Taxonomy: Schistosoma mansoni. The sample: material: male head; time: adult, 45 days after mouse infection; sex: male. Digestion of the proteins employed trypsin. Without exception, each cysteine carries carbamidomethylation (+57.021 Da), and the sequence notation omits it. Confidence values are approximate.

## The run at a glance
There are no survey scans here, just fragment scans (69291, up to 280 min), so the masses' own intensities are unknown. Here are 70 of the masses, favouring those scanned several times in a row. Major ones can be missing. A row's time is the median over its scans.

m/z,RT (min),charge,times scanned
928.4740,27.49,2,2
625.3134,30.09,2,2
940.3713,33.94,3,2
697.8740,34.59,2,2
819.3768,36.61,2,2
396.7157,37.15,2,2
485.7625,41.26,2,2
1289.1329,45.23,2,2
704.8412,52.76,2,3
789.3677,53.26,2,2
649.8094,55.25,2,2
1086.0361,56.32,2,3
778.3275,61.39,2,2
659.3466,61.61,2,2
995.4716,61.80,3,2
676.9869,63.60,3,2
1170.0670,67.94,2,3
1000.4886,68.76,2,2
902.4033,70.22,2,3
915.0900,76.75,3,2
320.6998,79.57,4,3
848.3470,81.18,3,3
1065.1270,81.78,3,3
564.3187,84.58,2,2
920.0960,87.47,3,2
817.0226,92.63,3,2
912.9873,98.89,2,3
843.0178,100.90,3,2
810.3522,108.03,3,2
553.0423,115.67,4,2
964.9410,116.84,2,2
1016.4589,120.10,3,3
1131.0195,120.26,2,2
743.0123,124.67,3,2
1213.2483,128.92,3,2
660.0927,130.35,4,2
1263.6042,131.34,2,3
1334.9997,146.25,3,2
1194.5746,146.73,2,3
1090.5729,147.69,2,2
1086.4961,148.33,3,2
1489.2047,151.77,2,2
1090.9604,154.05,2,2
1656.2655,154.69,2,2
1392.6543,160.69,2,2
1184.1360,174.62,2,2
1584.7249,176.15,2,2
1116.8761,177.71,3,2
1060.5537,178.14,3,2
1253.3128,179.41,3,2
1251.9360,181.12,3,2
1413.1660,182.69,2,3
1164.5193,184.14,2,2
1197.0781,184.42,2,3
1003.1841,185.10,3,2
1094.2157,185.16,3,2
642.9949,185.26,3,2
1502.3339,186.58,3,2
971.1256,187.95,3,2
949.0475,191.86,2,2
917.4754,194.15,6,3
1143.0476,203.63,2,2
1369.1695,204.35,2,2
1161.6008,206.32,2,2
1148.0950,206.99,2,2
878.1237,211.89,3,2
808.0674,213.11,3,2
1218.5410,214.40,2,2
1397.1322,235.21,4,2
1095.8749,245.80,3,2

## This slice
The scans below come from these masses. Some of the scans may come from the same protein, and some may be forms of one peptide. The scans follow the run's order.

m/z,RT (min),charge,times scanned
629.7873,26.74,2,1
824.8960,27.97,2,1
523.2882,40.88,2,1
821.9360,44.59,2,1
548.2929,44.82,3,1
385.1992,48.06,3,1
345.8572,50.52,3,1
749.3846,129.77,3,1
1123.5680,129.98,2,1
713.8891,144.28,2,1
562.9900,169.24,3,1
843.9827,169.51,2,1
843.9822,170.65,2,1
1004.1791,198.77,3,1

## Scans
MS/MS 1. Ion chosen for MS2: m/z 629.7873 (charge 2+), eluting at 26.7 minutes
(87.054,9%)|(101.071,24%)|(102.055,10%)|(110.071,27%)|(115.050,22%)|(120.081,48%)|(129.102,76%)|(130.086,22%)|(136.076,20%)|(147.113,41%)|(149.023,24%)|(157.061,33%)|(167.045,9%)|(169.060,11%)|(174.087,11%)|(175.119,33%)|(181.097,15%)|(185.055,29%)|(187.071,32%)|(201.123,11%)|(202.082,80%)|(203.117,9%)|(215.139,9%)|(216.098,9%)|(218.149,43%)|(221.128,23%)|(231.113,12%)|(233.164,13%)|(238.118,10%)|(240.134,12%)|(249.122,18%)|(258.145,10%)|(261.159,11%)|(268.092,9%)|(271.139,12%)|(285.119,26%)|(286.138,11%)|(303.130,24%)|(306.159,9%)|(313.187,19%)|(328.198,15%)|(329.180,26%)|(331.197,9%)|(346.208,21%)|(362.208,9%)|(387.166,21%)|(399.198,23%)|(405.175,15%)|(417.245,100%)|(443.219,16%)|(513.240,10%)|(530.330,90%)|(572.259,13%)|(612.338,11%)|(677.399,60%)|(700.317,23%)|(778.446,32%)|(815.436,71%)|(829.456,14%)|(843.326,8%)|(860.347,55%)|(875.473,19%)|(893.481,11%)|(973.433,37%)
What each peak is:
ion	m/z
y1 +R	175.119
y2 +M	306.159
y3 +H	443.219
y4 +E	572.259
y5 +Q	700.317
y6 +C	860.347
y7 +L	973.433
b2 +EG	187.071
b3 +V	286.138
y6-NH3	843.326
b2-H2O	169.060
a1	102.055
a3	258.145
Imm-Q	101.071
Imm-H	110.071
Possible sequences: {"EGVLCQEHMR": "99%"}
From: Tr-type G domain-containing protein (A0A5K4F8X9)

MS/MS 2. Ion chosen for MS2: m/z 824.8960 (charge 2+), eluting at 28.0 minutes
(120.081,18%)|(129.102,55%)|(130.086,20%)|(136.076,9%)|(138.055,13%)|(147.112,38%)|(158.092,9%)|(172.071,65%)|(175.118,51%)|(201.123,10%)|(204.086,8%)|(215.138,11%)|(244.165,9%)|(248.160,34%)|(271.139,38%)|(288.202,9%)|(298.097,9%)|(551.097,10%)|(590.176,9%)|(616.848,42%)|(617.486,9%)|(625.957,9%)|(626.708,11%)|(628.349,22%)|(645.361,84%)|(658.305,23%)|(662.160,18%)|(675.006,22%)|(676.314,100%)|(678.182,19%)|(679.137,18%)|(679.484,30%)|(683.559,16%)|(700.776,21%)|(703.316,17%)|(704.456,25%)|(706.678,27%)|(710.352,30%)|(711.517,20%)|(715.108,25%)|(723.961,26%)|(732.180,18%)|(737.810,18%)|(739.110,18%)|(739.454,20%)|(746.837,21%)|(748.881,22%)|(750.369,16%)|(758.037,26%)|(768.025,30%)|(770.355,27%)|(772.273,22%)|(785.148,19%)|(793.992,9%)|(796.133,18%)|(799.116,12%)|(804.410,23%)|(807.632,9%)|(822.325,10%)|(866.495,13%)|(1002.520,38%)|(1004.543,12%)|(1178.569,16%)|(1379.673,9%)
What each peak is:
ion	m/z
y1 +K	147.112
y2 +T	248.160
y6	676.314
y7 +K	804.410
y10 +TCI	1178.569
b2 +GN	172.071
b3 +V	271.139
y1-H2O	129.102
y1-NH3	130.086
y6-H2O	658.305
Possible sequences: {"GNVAETCIKPSEDTK": "99%"}
From: Fibrillar collagen NC1 domain-containing protein (A0A3Q0KUI3)

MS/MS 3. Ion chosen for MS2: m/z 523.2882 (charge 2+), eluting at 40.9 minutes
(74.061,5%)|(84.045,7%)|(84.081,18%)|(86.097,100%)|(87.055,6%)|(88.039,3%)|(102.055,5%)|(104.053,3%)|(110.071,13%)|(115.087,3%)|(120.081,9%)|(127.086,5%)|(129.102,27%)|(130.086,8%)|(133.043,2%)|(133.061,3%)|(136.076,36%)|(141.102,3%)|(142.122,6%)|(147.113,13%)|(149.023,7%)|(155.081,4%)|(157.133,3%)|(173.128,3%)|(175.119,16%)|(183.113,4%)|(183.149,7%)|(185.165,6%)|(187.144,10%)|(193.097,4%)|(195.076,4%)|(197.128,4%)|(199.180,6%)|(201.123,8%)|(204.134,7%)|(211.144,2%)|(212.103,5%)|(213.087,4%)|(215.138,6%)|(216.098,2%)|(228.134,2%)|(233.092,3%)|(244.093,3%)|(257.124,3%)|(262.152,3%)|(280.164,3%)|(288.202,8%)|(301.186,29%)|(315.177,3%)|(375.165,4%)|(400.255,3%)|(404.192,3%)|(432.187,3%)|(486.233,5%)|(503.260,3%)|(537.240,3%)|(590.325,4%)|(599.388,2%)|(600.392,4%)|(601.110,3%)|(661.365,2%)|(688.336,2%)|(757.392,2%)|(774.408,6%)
What each peak is:
ion	m/z
y1 +K	147.113
y2 +G	204.134
y3 +P	301.186
y4 +V	400.255
y7 +PNY	774.408
b2 +IT	215.138
y1-H2O	129.102
y1-NH3	130.086
y7-NH3	757.392
b2-H2O	197.128
a2	187.144
internal-GP-CO	127.086
internal-GP	155.081
internal-PN	212.103
internal-PNY	375.165
internal-GPNY	432.187
Imm-T	74.061
Imm-K-NH3	84.081
Imm-L/I	86.097
Imm-N	87.055
Imm-Y	136.076
Possible sequences: {"ITGPNYVPGK": "99%"}
From: Tr-type G domain-containing protein (A0A5K4F8X9)

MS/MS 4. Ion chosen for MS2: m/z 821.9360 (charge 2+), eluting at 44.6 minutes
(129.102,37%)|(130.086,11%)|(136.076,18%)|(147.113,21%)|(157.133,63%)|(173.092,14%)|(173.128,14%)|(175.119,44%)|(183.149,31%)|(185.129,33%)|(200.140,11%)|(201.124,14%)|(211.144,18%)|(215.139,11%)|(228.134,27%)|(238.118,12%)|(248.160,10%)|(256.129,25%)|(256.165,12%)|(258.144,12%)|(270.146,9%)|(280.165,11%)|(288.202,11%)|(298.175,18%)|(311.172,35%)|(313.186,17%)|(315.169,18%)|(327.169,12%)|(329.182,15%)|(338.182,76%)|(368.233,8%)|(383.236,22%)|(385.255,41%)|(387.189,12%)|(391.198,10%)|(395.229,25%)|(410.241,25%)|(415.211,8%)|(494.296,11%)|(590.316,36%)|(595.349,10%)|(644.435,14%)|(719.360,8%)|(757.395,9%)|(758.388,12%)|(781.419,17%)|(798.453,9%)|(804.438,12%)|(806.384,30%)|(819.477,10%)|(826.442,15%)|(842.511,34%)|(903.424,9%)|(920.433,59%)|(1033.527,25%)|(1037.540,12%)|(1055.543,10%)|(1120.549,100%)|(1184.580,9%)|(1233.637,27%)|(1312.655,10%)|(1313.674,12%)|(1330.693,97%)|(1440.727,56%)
What each peak is:
ion	m/z
y1 +K	147.113
y5	590.316
y6 +E	719.360
y7 +S	806.384
y8 +N	920.433
y9 +I	1033.527
y10 +S	1120.549
y11 +I	1233.637
y12 +P	1330.693
b2 +AI	185.129
b3 +Q	313.186
b4 +P	410.241
y1-H2O	129.102
y1-NH3	130.086
y2-H2O	258.144
y3-H2O	387.189
y12-NH3	1313.674
y13-H2O	1440.727
b8-H2O	819.477
a2	157.133
internal-IS-CO	173.128
internal-PI-CO	183.149
internal-IN-CO	200.140
internal-IS	201.124
internal-PI	211.144
internal-IN	228.134
internal-PIS-H2O	280.165
internal-PIS	298.175
internal-SIN	315.169
Possible sequences: {"AIQPISINSEGKEEK": "99%"}
From: Tr-type G domain-containing protein (A0A5K4F8X9)

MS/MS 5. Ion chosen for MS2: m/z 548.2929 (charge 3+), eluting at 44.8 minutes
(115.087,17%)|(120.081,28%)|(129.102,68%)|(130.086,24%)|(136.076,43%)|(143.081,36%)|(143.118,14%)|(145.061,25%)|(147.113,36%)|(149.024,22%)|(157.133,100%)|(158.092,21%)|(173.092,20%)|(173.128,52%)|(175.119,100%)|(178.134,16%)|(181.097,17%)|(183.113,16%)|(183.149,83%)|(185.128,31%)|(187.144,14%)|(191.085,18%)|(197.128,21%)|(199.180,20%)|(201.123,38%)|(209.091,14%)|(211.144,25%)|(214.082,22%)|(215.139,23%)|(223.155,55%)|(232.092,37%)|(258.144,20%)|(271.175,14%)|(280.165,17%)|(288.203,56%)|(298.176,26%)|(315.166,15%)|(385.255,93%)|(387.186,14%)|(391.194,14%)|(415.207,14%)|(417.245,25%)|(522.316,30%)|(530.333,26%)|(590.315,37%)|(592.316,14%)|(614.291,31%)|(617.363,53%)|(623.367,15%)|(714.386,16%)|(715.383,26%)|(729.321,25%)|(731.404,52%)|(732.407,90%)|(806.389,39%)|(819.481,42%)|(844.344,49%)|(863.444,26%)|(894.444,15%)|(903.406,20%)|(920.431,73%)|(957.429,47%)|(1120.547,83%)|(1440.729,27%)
The same neutral mass as scan 4, in a different charge state and at about the same time. The peaks in common include scan 4's b2, y1, y5, y7, y8 and y10.
What each peak is:
ion	m/z
y1 +K	147.113
y5	590.315
y7 +SE	806.389
y8 +N	920.431
y10 +SI	1120.547
b2 +AI	185.128
y1-H2O	129.102
y1-NH3	130.086
y2-H2O	258.144
y3-H2O	387.186
y8-NH3	903.406
y13-H2O	1440.729
a2	157.133
internal-PIS-H2O	280.165
internal-PIS	298.176
internal-SIN	315.166
Possible sequences: {"AIQPISINSEGKEEK": "90%"}
From: Tr-type G domain-containing protein (A0A5K4F8X9)
Probable co-eluting peptide: SGSMNSIELR (2+), giving b2 145.061, y1 175.119, b3 232.092, y2 288.203, y3 417.245, y5 617.363, y6 731.404

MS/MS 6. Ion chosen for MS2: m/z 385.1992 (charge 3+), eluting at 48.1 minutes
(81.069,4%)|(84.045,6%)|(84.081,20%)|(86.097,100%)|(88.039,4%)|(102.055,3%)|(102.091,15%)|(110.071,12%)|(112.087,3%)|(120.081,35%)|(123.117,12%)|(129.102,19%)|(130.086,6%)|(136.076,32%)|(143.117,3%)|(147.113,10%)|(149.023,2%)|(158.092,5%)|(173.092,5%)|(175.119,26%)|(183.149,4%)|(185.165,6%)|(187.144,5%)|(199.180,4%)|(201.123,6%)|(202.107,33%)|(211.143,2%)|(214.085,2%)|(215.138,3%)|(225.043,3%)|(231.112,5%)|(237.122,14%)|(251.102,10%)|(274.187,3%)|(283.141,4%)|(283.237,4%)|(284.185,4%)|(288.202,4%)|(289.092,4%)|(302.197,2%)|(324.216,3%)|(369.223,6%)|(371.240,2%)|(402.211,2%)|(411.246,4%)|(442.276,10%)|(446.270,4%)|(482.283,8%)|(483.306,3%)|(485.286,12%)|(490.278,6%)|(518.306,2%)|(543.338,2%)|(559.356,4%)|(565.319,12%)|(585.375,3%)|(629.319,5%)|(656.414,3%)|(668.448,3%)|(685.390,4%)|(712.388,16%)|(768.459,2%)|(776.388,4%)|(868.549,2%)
What each peak is:
ion	m/z
y1 +R	175.119
y2 +V	274.187
y3 +H	411.246
y4 +A	482.283
y5 +M(+15.99)	629.319
y6 +F	776.388
b2 +LT	215.138
y1-NH3	158.092
y5-CH4SO	565.319
y6-CH4SO	712.388
a2	187.144
Imm-L/I	86.097
Imm-H	110.071
Imm-R-NH3	112.087
Imm-F	120.081
Imm-Y	136.076
Possible sequences: {"LTYFM(+15.99)AHVR": "99%"}
From: NADH dehydrogenase [ubiquinone] 1 alpha subcomplex subunit 7 (C4Q2F9)

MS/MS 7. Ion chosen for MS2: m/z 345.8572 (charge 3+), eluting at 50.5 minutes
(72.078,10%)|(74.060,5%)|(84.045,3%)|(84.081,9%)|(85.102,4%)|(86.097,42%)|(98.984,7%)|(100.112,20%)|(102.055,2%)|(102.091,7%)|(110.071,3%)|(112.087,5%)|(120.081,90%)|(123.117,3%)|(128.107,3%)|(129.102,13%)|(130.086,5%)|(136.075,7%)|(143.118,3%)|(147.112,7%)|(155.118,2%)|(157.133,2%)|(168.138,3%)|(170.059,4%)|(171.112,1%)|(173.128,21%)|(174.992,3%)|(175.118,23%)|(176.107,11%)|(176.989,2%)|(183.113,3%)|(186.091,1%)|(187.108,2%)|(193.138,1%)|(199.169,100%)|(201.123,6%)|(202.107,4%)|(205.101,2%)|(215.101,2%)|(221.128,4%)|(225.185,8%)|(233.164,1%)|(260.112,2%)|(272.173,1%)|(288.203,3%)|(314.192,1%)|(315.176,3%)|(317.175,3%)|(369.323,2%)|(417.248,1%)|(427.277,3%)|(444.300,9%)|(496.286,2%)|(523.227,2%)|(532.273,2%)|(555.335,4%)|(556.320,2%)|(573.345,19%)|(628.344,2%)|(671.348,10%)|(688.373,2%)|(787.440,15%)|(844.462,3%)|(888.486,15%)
What each peak is:
ion	m/z
y1 +R	175.118
y3 +LR	444.300
y4 +E	573.345
y5 +D	688.373
y6 +V	787.440
y7 +T	888.486
y2-NH3	314.192
y3-NH3	427.277
y4-H2O	555.335
y4-NH3	556.320
y5-NH3	671.348
a2	221.128
internal-TV-CO	173.128
internal-TV-H2O	183.113
internal-VD-CO	187.108
internal-TV	201.123
internal-VD	215.101
Imm-T	74.060
Imm-E-H2O	84.045
Imm-L/I	86.097
Imm-E	102.055
Imm-R-NH3	112.087
Imm-F	120.081
Possible sequences: {"FTVDELRR": "99%"}
From: Tr-type G domain-containing protein (A0A5K4F8X9)

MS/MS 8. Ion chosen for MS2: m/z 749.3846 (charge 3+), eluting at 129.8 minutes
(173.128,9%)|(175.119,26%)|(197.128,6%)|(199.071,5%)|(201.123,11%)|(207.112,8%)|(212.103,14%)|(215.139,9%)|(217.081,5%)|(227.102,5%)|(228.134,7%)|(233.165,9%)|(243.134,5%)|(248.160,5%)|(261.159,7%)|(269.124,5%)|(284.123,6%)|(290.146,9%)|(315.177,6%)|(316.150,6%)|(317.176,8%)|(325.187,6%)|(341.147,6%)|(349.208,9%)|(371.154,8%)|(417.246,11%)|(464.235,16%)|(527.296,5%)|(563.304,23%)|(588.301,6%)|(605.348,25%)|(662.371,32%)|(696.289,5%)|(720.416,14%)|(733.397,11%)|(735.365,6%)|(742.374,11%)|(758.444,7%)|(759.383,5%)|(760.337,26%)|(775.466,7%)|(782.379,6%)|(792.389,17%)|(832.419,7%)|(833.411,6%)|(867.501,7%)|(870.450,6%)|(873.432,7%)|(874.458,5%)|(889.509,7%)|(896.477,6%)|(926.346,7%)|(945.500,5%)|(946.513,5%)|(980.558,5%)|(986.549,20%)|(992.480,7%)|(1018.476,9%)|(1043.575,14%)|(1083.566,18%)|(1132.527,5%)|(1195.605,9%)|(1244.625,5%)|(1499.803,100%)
What each peak is:
ion	m/z
y2 +TK	248.160
y3 +T	349.208
y4 +D	464.235
y5 +V	563.304
y6 +V	662.371
y7 +I	775.466
y8 +N	889.509
y9 +P	986.549
y10 +G	1043.575
b4	588.301
b5 +F	735.365
b6 +G	792.389
b8 +PE	1018.476
b9 +N	1132.527
b15-H2O^2+	833.411
internal-GPN	269.124
internal-GPE	284.123
internal-VDT	316.150
internal-PNI	325.187
internal-PEN	341.147
Possible sequences: {"KLWCFGPENAGPNIVVDTTK": "90%"}
From: Tr-type G domain-containing protein (A0A5K4F8X9)

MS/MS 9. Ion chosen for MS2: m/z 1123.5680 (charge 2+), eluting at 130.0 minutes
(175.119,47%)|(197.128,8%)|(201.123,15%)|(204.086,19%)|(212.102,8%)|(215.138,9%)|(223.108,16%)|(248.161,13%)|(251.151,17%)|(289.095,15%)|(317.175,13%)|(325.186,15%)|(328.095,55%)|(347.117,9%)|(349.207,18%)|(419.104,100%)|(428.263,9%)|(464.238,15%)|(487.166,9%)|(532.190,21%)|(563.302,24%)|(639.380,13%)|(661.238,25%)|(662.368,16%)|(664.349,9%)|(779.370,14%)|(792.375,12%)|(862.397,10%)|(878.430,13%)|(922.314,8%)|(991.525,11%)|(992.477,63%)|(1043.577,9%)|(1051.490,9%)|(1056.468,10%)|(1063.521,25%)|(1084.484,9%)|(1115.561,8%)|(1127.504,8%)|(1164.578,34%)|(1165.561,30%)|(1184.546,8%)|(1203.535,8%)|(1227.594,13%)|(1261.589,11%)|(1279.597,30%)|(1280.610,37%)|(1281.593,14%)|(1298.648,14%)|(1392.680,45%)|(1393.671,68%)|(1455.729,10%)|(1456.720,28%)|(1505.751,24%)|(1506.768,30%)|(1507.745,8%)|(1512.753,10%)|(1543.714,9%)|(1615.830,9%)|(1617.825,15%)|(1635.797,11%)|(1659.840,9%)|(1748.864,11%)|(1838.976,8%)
Same neutral mass as scan 8, at another charge and at about the same time. The peaks in common include that scan's b6, y2, y3, y4, y5, y6 and y10.
What each peak is:
ion	m/z
y2 +TK	248.161
y3 +T	349.207
y4 +D	464.238
y5 +V	563.302
y6 +V	662.368
y10	1043.577
b3 +KLW	428.263
b6 +CFG	792.375
Possible sequences: {"KLWCFGPENAGPNIVVDTTK": "90%"}
From: Tr-type G domain-containing protein (A0A5K4F8X9)

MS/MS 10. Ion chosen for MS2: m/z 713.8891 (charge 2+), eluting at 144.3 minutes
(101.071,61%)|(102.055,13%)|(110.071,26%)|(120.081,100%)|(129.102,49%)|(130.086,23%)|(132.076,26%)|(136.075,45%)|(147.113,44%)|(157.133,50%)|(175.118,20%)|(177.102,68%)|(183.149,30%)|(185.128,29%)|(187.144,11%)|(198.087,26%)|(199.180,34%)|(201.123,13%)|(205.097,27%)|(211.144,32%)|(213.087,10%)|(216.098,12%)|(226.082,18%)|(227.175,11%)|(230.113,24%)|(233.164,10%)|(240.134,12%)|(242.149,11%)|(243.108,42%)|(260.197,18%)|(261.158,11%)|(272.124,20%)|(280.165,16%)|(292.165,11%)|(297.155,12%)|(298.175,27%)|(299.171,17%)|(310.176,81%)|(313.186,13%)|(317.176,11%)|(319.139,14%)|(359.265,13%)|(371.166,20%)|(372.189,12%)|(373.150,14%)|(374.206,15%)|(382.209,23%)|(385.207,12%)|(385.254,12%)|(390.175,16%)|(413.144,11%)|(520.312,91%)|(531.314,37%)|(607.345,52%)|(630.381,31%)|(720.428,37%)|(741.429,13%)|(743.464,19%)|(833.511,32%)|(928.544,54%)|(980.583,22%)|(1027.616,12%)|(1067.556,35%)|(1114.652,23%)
What each peak is:
ion	m/z
y1 +K	147.113
y2 +Y	310.176
y4 +PI	520.312
y5 +S	607.345
y6 +L	720.428
y7 +I	833.511
y8 +F	980.583
b2 +GF	205.097
b3 +N	319.139
y1-H2O	129.102
y1-NH3	130.086
y2-H2O	292.165
a2	177.102
internal-LSP-H2O	280.165
internal-LSP	298.175
internal-PIY	374.206
internal-FNQ	390.175
Imm-Q	101.071
Imm-F	120.081
Imm-Y	136.075
Possible sequences: {"GFNQFILSPIYK": "99%"}
From: Tr-type G domain-containing protein (A0A5K4F8X9)
Probable co-eluting peptide: ALQSVGQIVGDVLK (2+), giving b2 185.128, y2 260.197, b3 313.186, y3 359.265, y5 531.314, y6 630.381, y7 743.464, y9 928.544, y10 1027.616, y11 1114.652

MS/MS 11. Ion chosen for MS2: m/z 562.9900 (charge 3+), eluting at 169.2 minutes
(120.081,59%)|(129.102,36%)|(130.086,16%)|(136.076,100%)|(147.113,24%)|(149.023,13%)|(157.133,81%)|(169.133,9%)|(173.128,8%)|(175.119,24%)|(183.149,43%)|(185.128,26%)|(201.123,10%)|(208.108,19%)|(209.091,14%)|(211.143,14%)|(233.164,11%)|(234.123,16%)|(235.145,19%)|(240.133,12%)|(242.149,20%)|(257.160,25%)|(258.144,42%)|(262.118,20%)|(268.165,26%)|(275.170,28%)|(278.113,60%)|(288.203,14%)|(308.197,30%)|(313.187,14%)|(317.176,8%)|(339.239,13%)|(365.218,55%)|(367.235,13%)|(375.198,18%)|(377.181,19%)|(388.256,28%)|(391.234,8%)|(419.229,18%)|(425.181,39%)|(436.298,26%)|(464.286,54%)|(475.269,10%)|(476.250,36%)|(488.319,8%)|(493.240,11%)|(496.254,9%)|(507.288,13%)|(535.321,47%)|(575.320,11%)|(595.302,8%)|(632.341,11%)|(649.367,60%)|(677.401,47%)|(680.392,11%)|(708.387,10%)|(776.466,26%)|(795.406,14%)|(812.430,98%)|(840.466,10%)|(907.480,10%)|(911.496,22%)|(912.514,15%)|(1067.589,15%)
What each peak is:
ion	m/z
y1 +K	147.113
y2 +Q	275.170
y3 +L	388.256
y4 +F	535.321
y4^2+	268.165
y5 +N	649.367
y6 +Y	812.430
y7 +V	911.496
y9 +GV	1067.589
b2 +AI	185.128
b3 +Q	313.187
b5 +PP	507.288
b7 +IG	677.401
b8 +V	776.466
y1-H2O	129.102
y1-NH3	130.086
y2-H2O	257.160
y2-NH3	258.144
y5-NH3	632.341
y6-NH3	795.406
a2	157.133
internal-PI-CO	183.149
internal-PI	211.143
internal-NF-CO	234.123
internal-IQ	242.149
internal-NF	262.118
internal-YN	278.113
internal-PPI	308.197
internal-PPIG	365.218
internal-PIGV	367.235
internal-VYN	377.181
internal-GVVY	419.229
internal-YNF	425.181
internal-PPIGV	464.286
internal-VVYN	476.250
Imm-F	120.081
Imm-Y	136.076
Possible sequences: {"AIQPPIGVVYNFLQK": "99%"}
From: Small nuclear ribonucleoprotein E (A0A3Q0KUZ7)

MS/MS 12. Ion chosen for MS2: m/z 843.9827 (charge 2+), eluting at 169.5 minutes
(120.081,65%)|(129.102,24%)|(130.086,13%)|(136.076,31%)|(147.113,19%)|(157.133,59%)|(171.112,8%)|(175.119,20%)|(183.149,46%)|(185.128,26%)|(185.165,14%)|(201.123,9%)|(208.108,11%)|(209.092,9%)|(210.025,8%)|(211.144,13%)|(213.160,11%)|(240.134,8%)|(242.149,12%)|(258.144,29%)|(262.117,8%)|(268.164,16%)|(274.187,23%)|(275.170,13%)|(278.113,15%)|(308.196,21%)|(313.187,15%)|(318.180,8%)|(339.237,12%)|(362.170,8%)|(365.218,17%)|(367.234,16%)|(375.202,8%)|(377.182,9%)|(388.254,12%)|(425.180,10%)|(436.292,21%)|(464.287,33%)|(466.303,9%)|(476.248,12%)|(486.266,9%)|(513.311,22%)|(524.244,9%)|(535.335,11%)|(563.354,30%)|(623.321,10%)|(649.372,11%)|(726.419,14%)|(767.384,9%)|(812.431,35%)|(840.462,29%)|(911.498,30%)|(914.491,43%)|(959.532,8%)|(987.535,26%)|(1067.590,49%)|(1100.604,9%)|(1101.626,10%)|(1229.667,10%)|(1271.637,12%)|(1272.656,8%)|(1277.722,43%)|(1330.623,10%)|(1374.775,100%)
Same neutral mass as scan 11, in a different charge state and at about the same time. Recurring here: that scan's b3, y1, y2, y3, y5, y6, y7 and y9.
What each peak is:
ion	m/z
y1 +K	147.113
y2 +Q	275.170
y3 +L	388.254
y5 +NF	649.372
y6 +Y	812.431
y7 +V	911.498
y9 +GV	1067.590
y11 +PI	1277.722
y12 +P	1374.775
b2 +AI	185.128
b3 +Q	313.187
y1-H2O	129.102
y1-NH3	130.086
y2-NH3	258.144
a2	157.133
internal-IG	171.112
internal-PI-CO	183.149
internal-PI	211.144
internal-IQ	242.149
internal-NF	262.117
internal-PIG	268.164
internal-YN	278.113
internal-PPI	308.196
internal-PPIG	365.218
internal-PIGV	367.234
internal-NFL	375.202
internal-VYN	377.182
internal-YNF	425.180
internal-PPIGV	464.287
internal-PIGVV	466.303
internal-VVYN	476.248
internal-PPIGVV	563.354
Imm-F	120.081
Imm-Y	136.076
Possible sequences: {"AIQPPIGVVYNFLQK": "99%"}
From: Small nuclear ribonucleoprotein E (A0A3Q0KUZ7)

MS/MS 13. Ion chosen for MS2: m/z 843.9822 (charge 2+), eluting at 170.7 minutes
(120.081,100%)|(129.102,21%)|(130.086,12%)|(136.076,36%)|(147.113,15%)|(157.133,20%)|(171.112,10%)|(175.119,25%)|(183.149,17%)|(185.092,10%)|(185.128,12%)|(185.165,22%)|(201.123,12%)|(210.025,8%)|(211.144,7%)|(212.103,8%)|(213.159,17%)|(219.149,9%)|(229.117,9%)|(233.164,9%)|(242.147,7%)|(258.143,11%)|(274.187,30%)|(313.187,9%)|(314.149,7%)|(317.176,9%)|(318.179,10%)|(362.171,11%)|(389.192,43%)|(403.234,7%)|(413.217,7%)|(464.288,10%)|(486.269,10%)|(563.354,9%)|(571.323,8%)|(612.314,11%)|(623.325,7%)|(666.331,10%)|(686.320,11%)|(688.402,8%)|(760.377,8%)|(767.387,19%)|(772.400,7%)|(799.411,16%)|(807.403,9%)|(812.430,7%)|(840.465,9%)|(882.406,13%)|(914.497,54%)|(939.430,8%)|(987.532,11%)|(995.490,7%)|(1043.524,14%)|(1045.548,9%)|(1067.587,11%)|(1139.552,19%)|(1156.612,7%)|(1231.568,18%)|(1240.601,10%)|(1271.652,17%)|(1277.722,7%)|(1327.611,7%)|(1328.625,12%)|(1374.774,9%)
The same precursor as scan 12. The peaks in common include scan 12's b2, b3, y1, y6, y9, y11 and y12.
What each peak is:
ion	m/z
y1 +K	147.113
y6	812.430
y9 +GVV	1067.587
y11 +PI	1277.722
y12 +P	1374.774
b2 +AI	185.128
b3 +Q	313.187
y1-H2O	129.102
y1-NH3	130.086
y2-NH3	258.143
a2	157.133
internal-PPIGV	464.288
internal-PPIGVV	563.354
Imm-F	120.081
Imm-Y	136.076
Possible sequences: {"AIQPPIGVVYNFLQK": "90%"}
From: Small nuclear ribonucleoprotein E (A0A3Q0KUZ7)

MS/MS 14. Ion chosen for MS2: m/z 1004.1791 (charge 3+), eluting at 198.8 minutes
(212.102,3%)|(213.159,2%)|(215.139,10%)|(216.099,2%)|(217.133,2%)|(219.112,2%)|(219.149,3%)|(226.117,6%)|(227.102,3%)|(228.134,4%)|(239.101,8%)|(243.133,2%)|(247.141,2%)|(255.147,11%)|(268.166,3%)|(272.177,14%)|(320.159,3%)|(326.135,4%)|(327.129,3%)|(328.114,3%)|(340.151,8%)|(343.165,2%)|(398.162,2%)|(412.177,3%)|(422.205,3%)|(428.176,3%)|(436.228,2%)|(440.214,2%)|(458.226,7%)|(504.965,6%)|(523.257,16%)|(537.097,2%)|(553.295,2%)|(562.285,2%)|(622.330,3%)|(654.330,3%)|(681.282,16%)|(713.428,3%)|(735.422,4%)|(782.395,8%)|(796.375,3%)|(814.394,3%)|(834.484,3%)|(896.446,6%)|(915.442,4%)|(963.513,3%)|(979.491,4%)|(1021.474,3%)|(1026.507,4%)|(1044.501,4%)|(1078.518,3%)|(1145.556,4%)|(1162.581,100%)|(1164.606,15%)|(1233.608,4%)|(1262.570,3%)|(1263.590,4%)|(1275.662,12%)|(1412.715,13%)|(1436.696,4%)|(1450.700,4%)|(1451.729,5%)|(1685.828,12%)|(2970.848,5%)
What each peak is:
ion	m/z
y10	1162.581
y11 +L	1275.662
y12 +H	1412.715
y14 +CI	1685.828
y10-NH3	1145.556
a2	272.177
internal-PAG	226.117
internal-PAGDS	428.176
Possible sequences: {"WLPAGDSLLQMICIHLPSPVTSQQYR": "60%"}
From: Tr-type G domain-containing protein (A0A5K4F8X9), if the peptide is right

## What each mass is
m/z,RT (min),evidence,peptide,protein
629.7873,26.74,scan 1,EGVLCQEHMR,Tr-type G domain-containing protein (A0A5K4F8X9)
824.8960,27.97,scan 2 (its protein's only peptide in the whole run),GNVAETCIKPSEDTK,Fibrillar collagen NC1 domain-containing protein (A0A3Q0KUI3) (rests on one peptide)
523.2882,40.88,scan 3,ITGPNYVPGK,Tr-type G domain-containing protein (A0A5K4F8X9)
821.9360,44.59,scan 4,AIQPISINSEGKEEK,Tr-type G domain-containing protein (A0A5K4F8X9)
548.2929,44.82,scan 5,AIQPISINSEGKEEK,Tr-type G domain-containing protein (A0A5K4F8X9)
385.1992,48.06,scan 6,LTYFM(+15.99)AHVR,NADH dehydrogenase [ubiquinone] 1 alpha subcomplex subunit 7 (C4Q2F9)
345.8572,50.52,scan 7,FTVDELRR,Tr-type G domain-containing protein (A0A5K4F8X9)
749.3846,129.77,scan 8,KLWCFGPENAGPNIVVDTTK,Tr-type G domain-containing protein (A0A5K4F8X9)
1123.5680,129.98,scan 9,KLWCFGPENAGPNIVVDTTK,Tr-type G domain-containing protein (A0A5K4F8X9)
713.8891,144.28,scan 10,GFNQFILSPIYK,Tr-type G domain-containing protein (A0A5K4F8X9)
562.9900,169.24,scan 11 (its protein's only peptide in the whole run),AIQPPIGVVYNFLQK,Small nuclear ribonucleoprotein E (A0A3Q0KUZ7) (rests on one peptide)
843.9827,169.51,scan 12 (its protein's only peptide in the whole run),AIQPPIGVVYNFLQK,Small nuclear ribonucleoprotein E (A0A3Q0KUZ7) (rests on one peptide)
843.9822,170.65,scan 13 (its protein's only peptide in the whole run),AIQPPIGVVYNFLQK,Small nuclear ribonucleoprotein E (A0A3Q0KUZ7) (rests on one peptide)
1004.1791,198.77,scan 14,WLPAGDSLLQMICIHLPSPVTSQQYR (uncertain),"Tr-type G domain-containing protein (A0A5K4F8X9), if the peptide is right"

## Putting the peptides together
- Scans 1, 3, 4, 5, 7, 8, 9 and 10: 6 peptides of Tr-type G domain-containing protein (A0A5K4F8X9). These scans cover residues 4-11, 91-105, 280-291, 421-430, 640-659 and 681-690 of its 850 residues. Scan 14 may belong here too.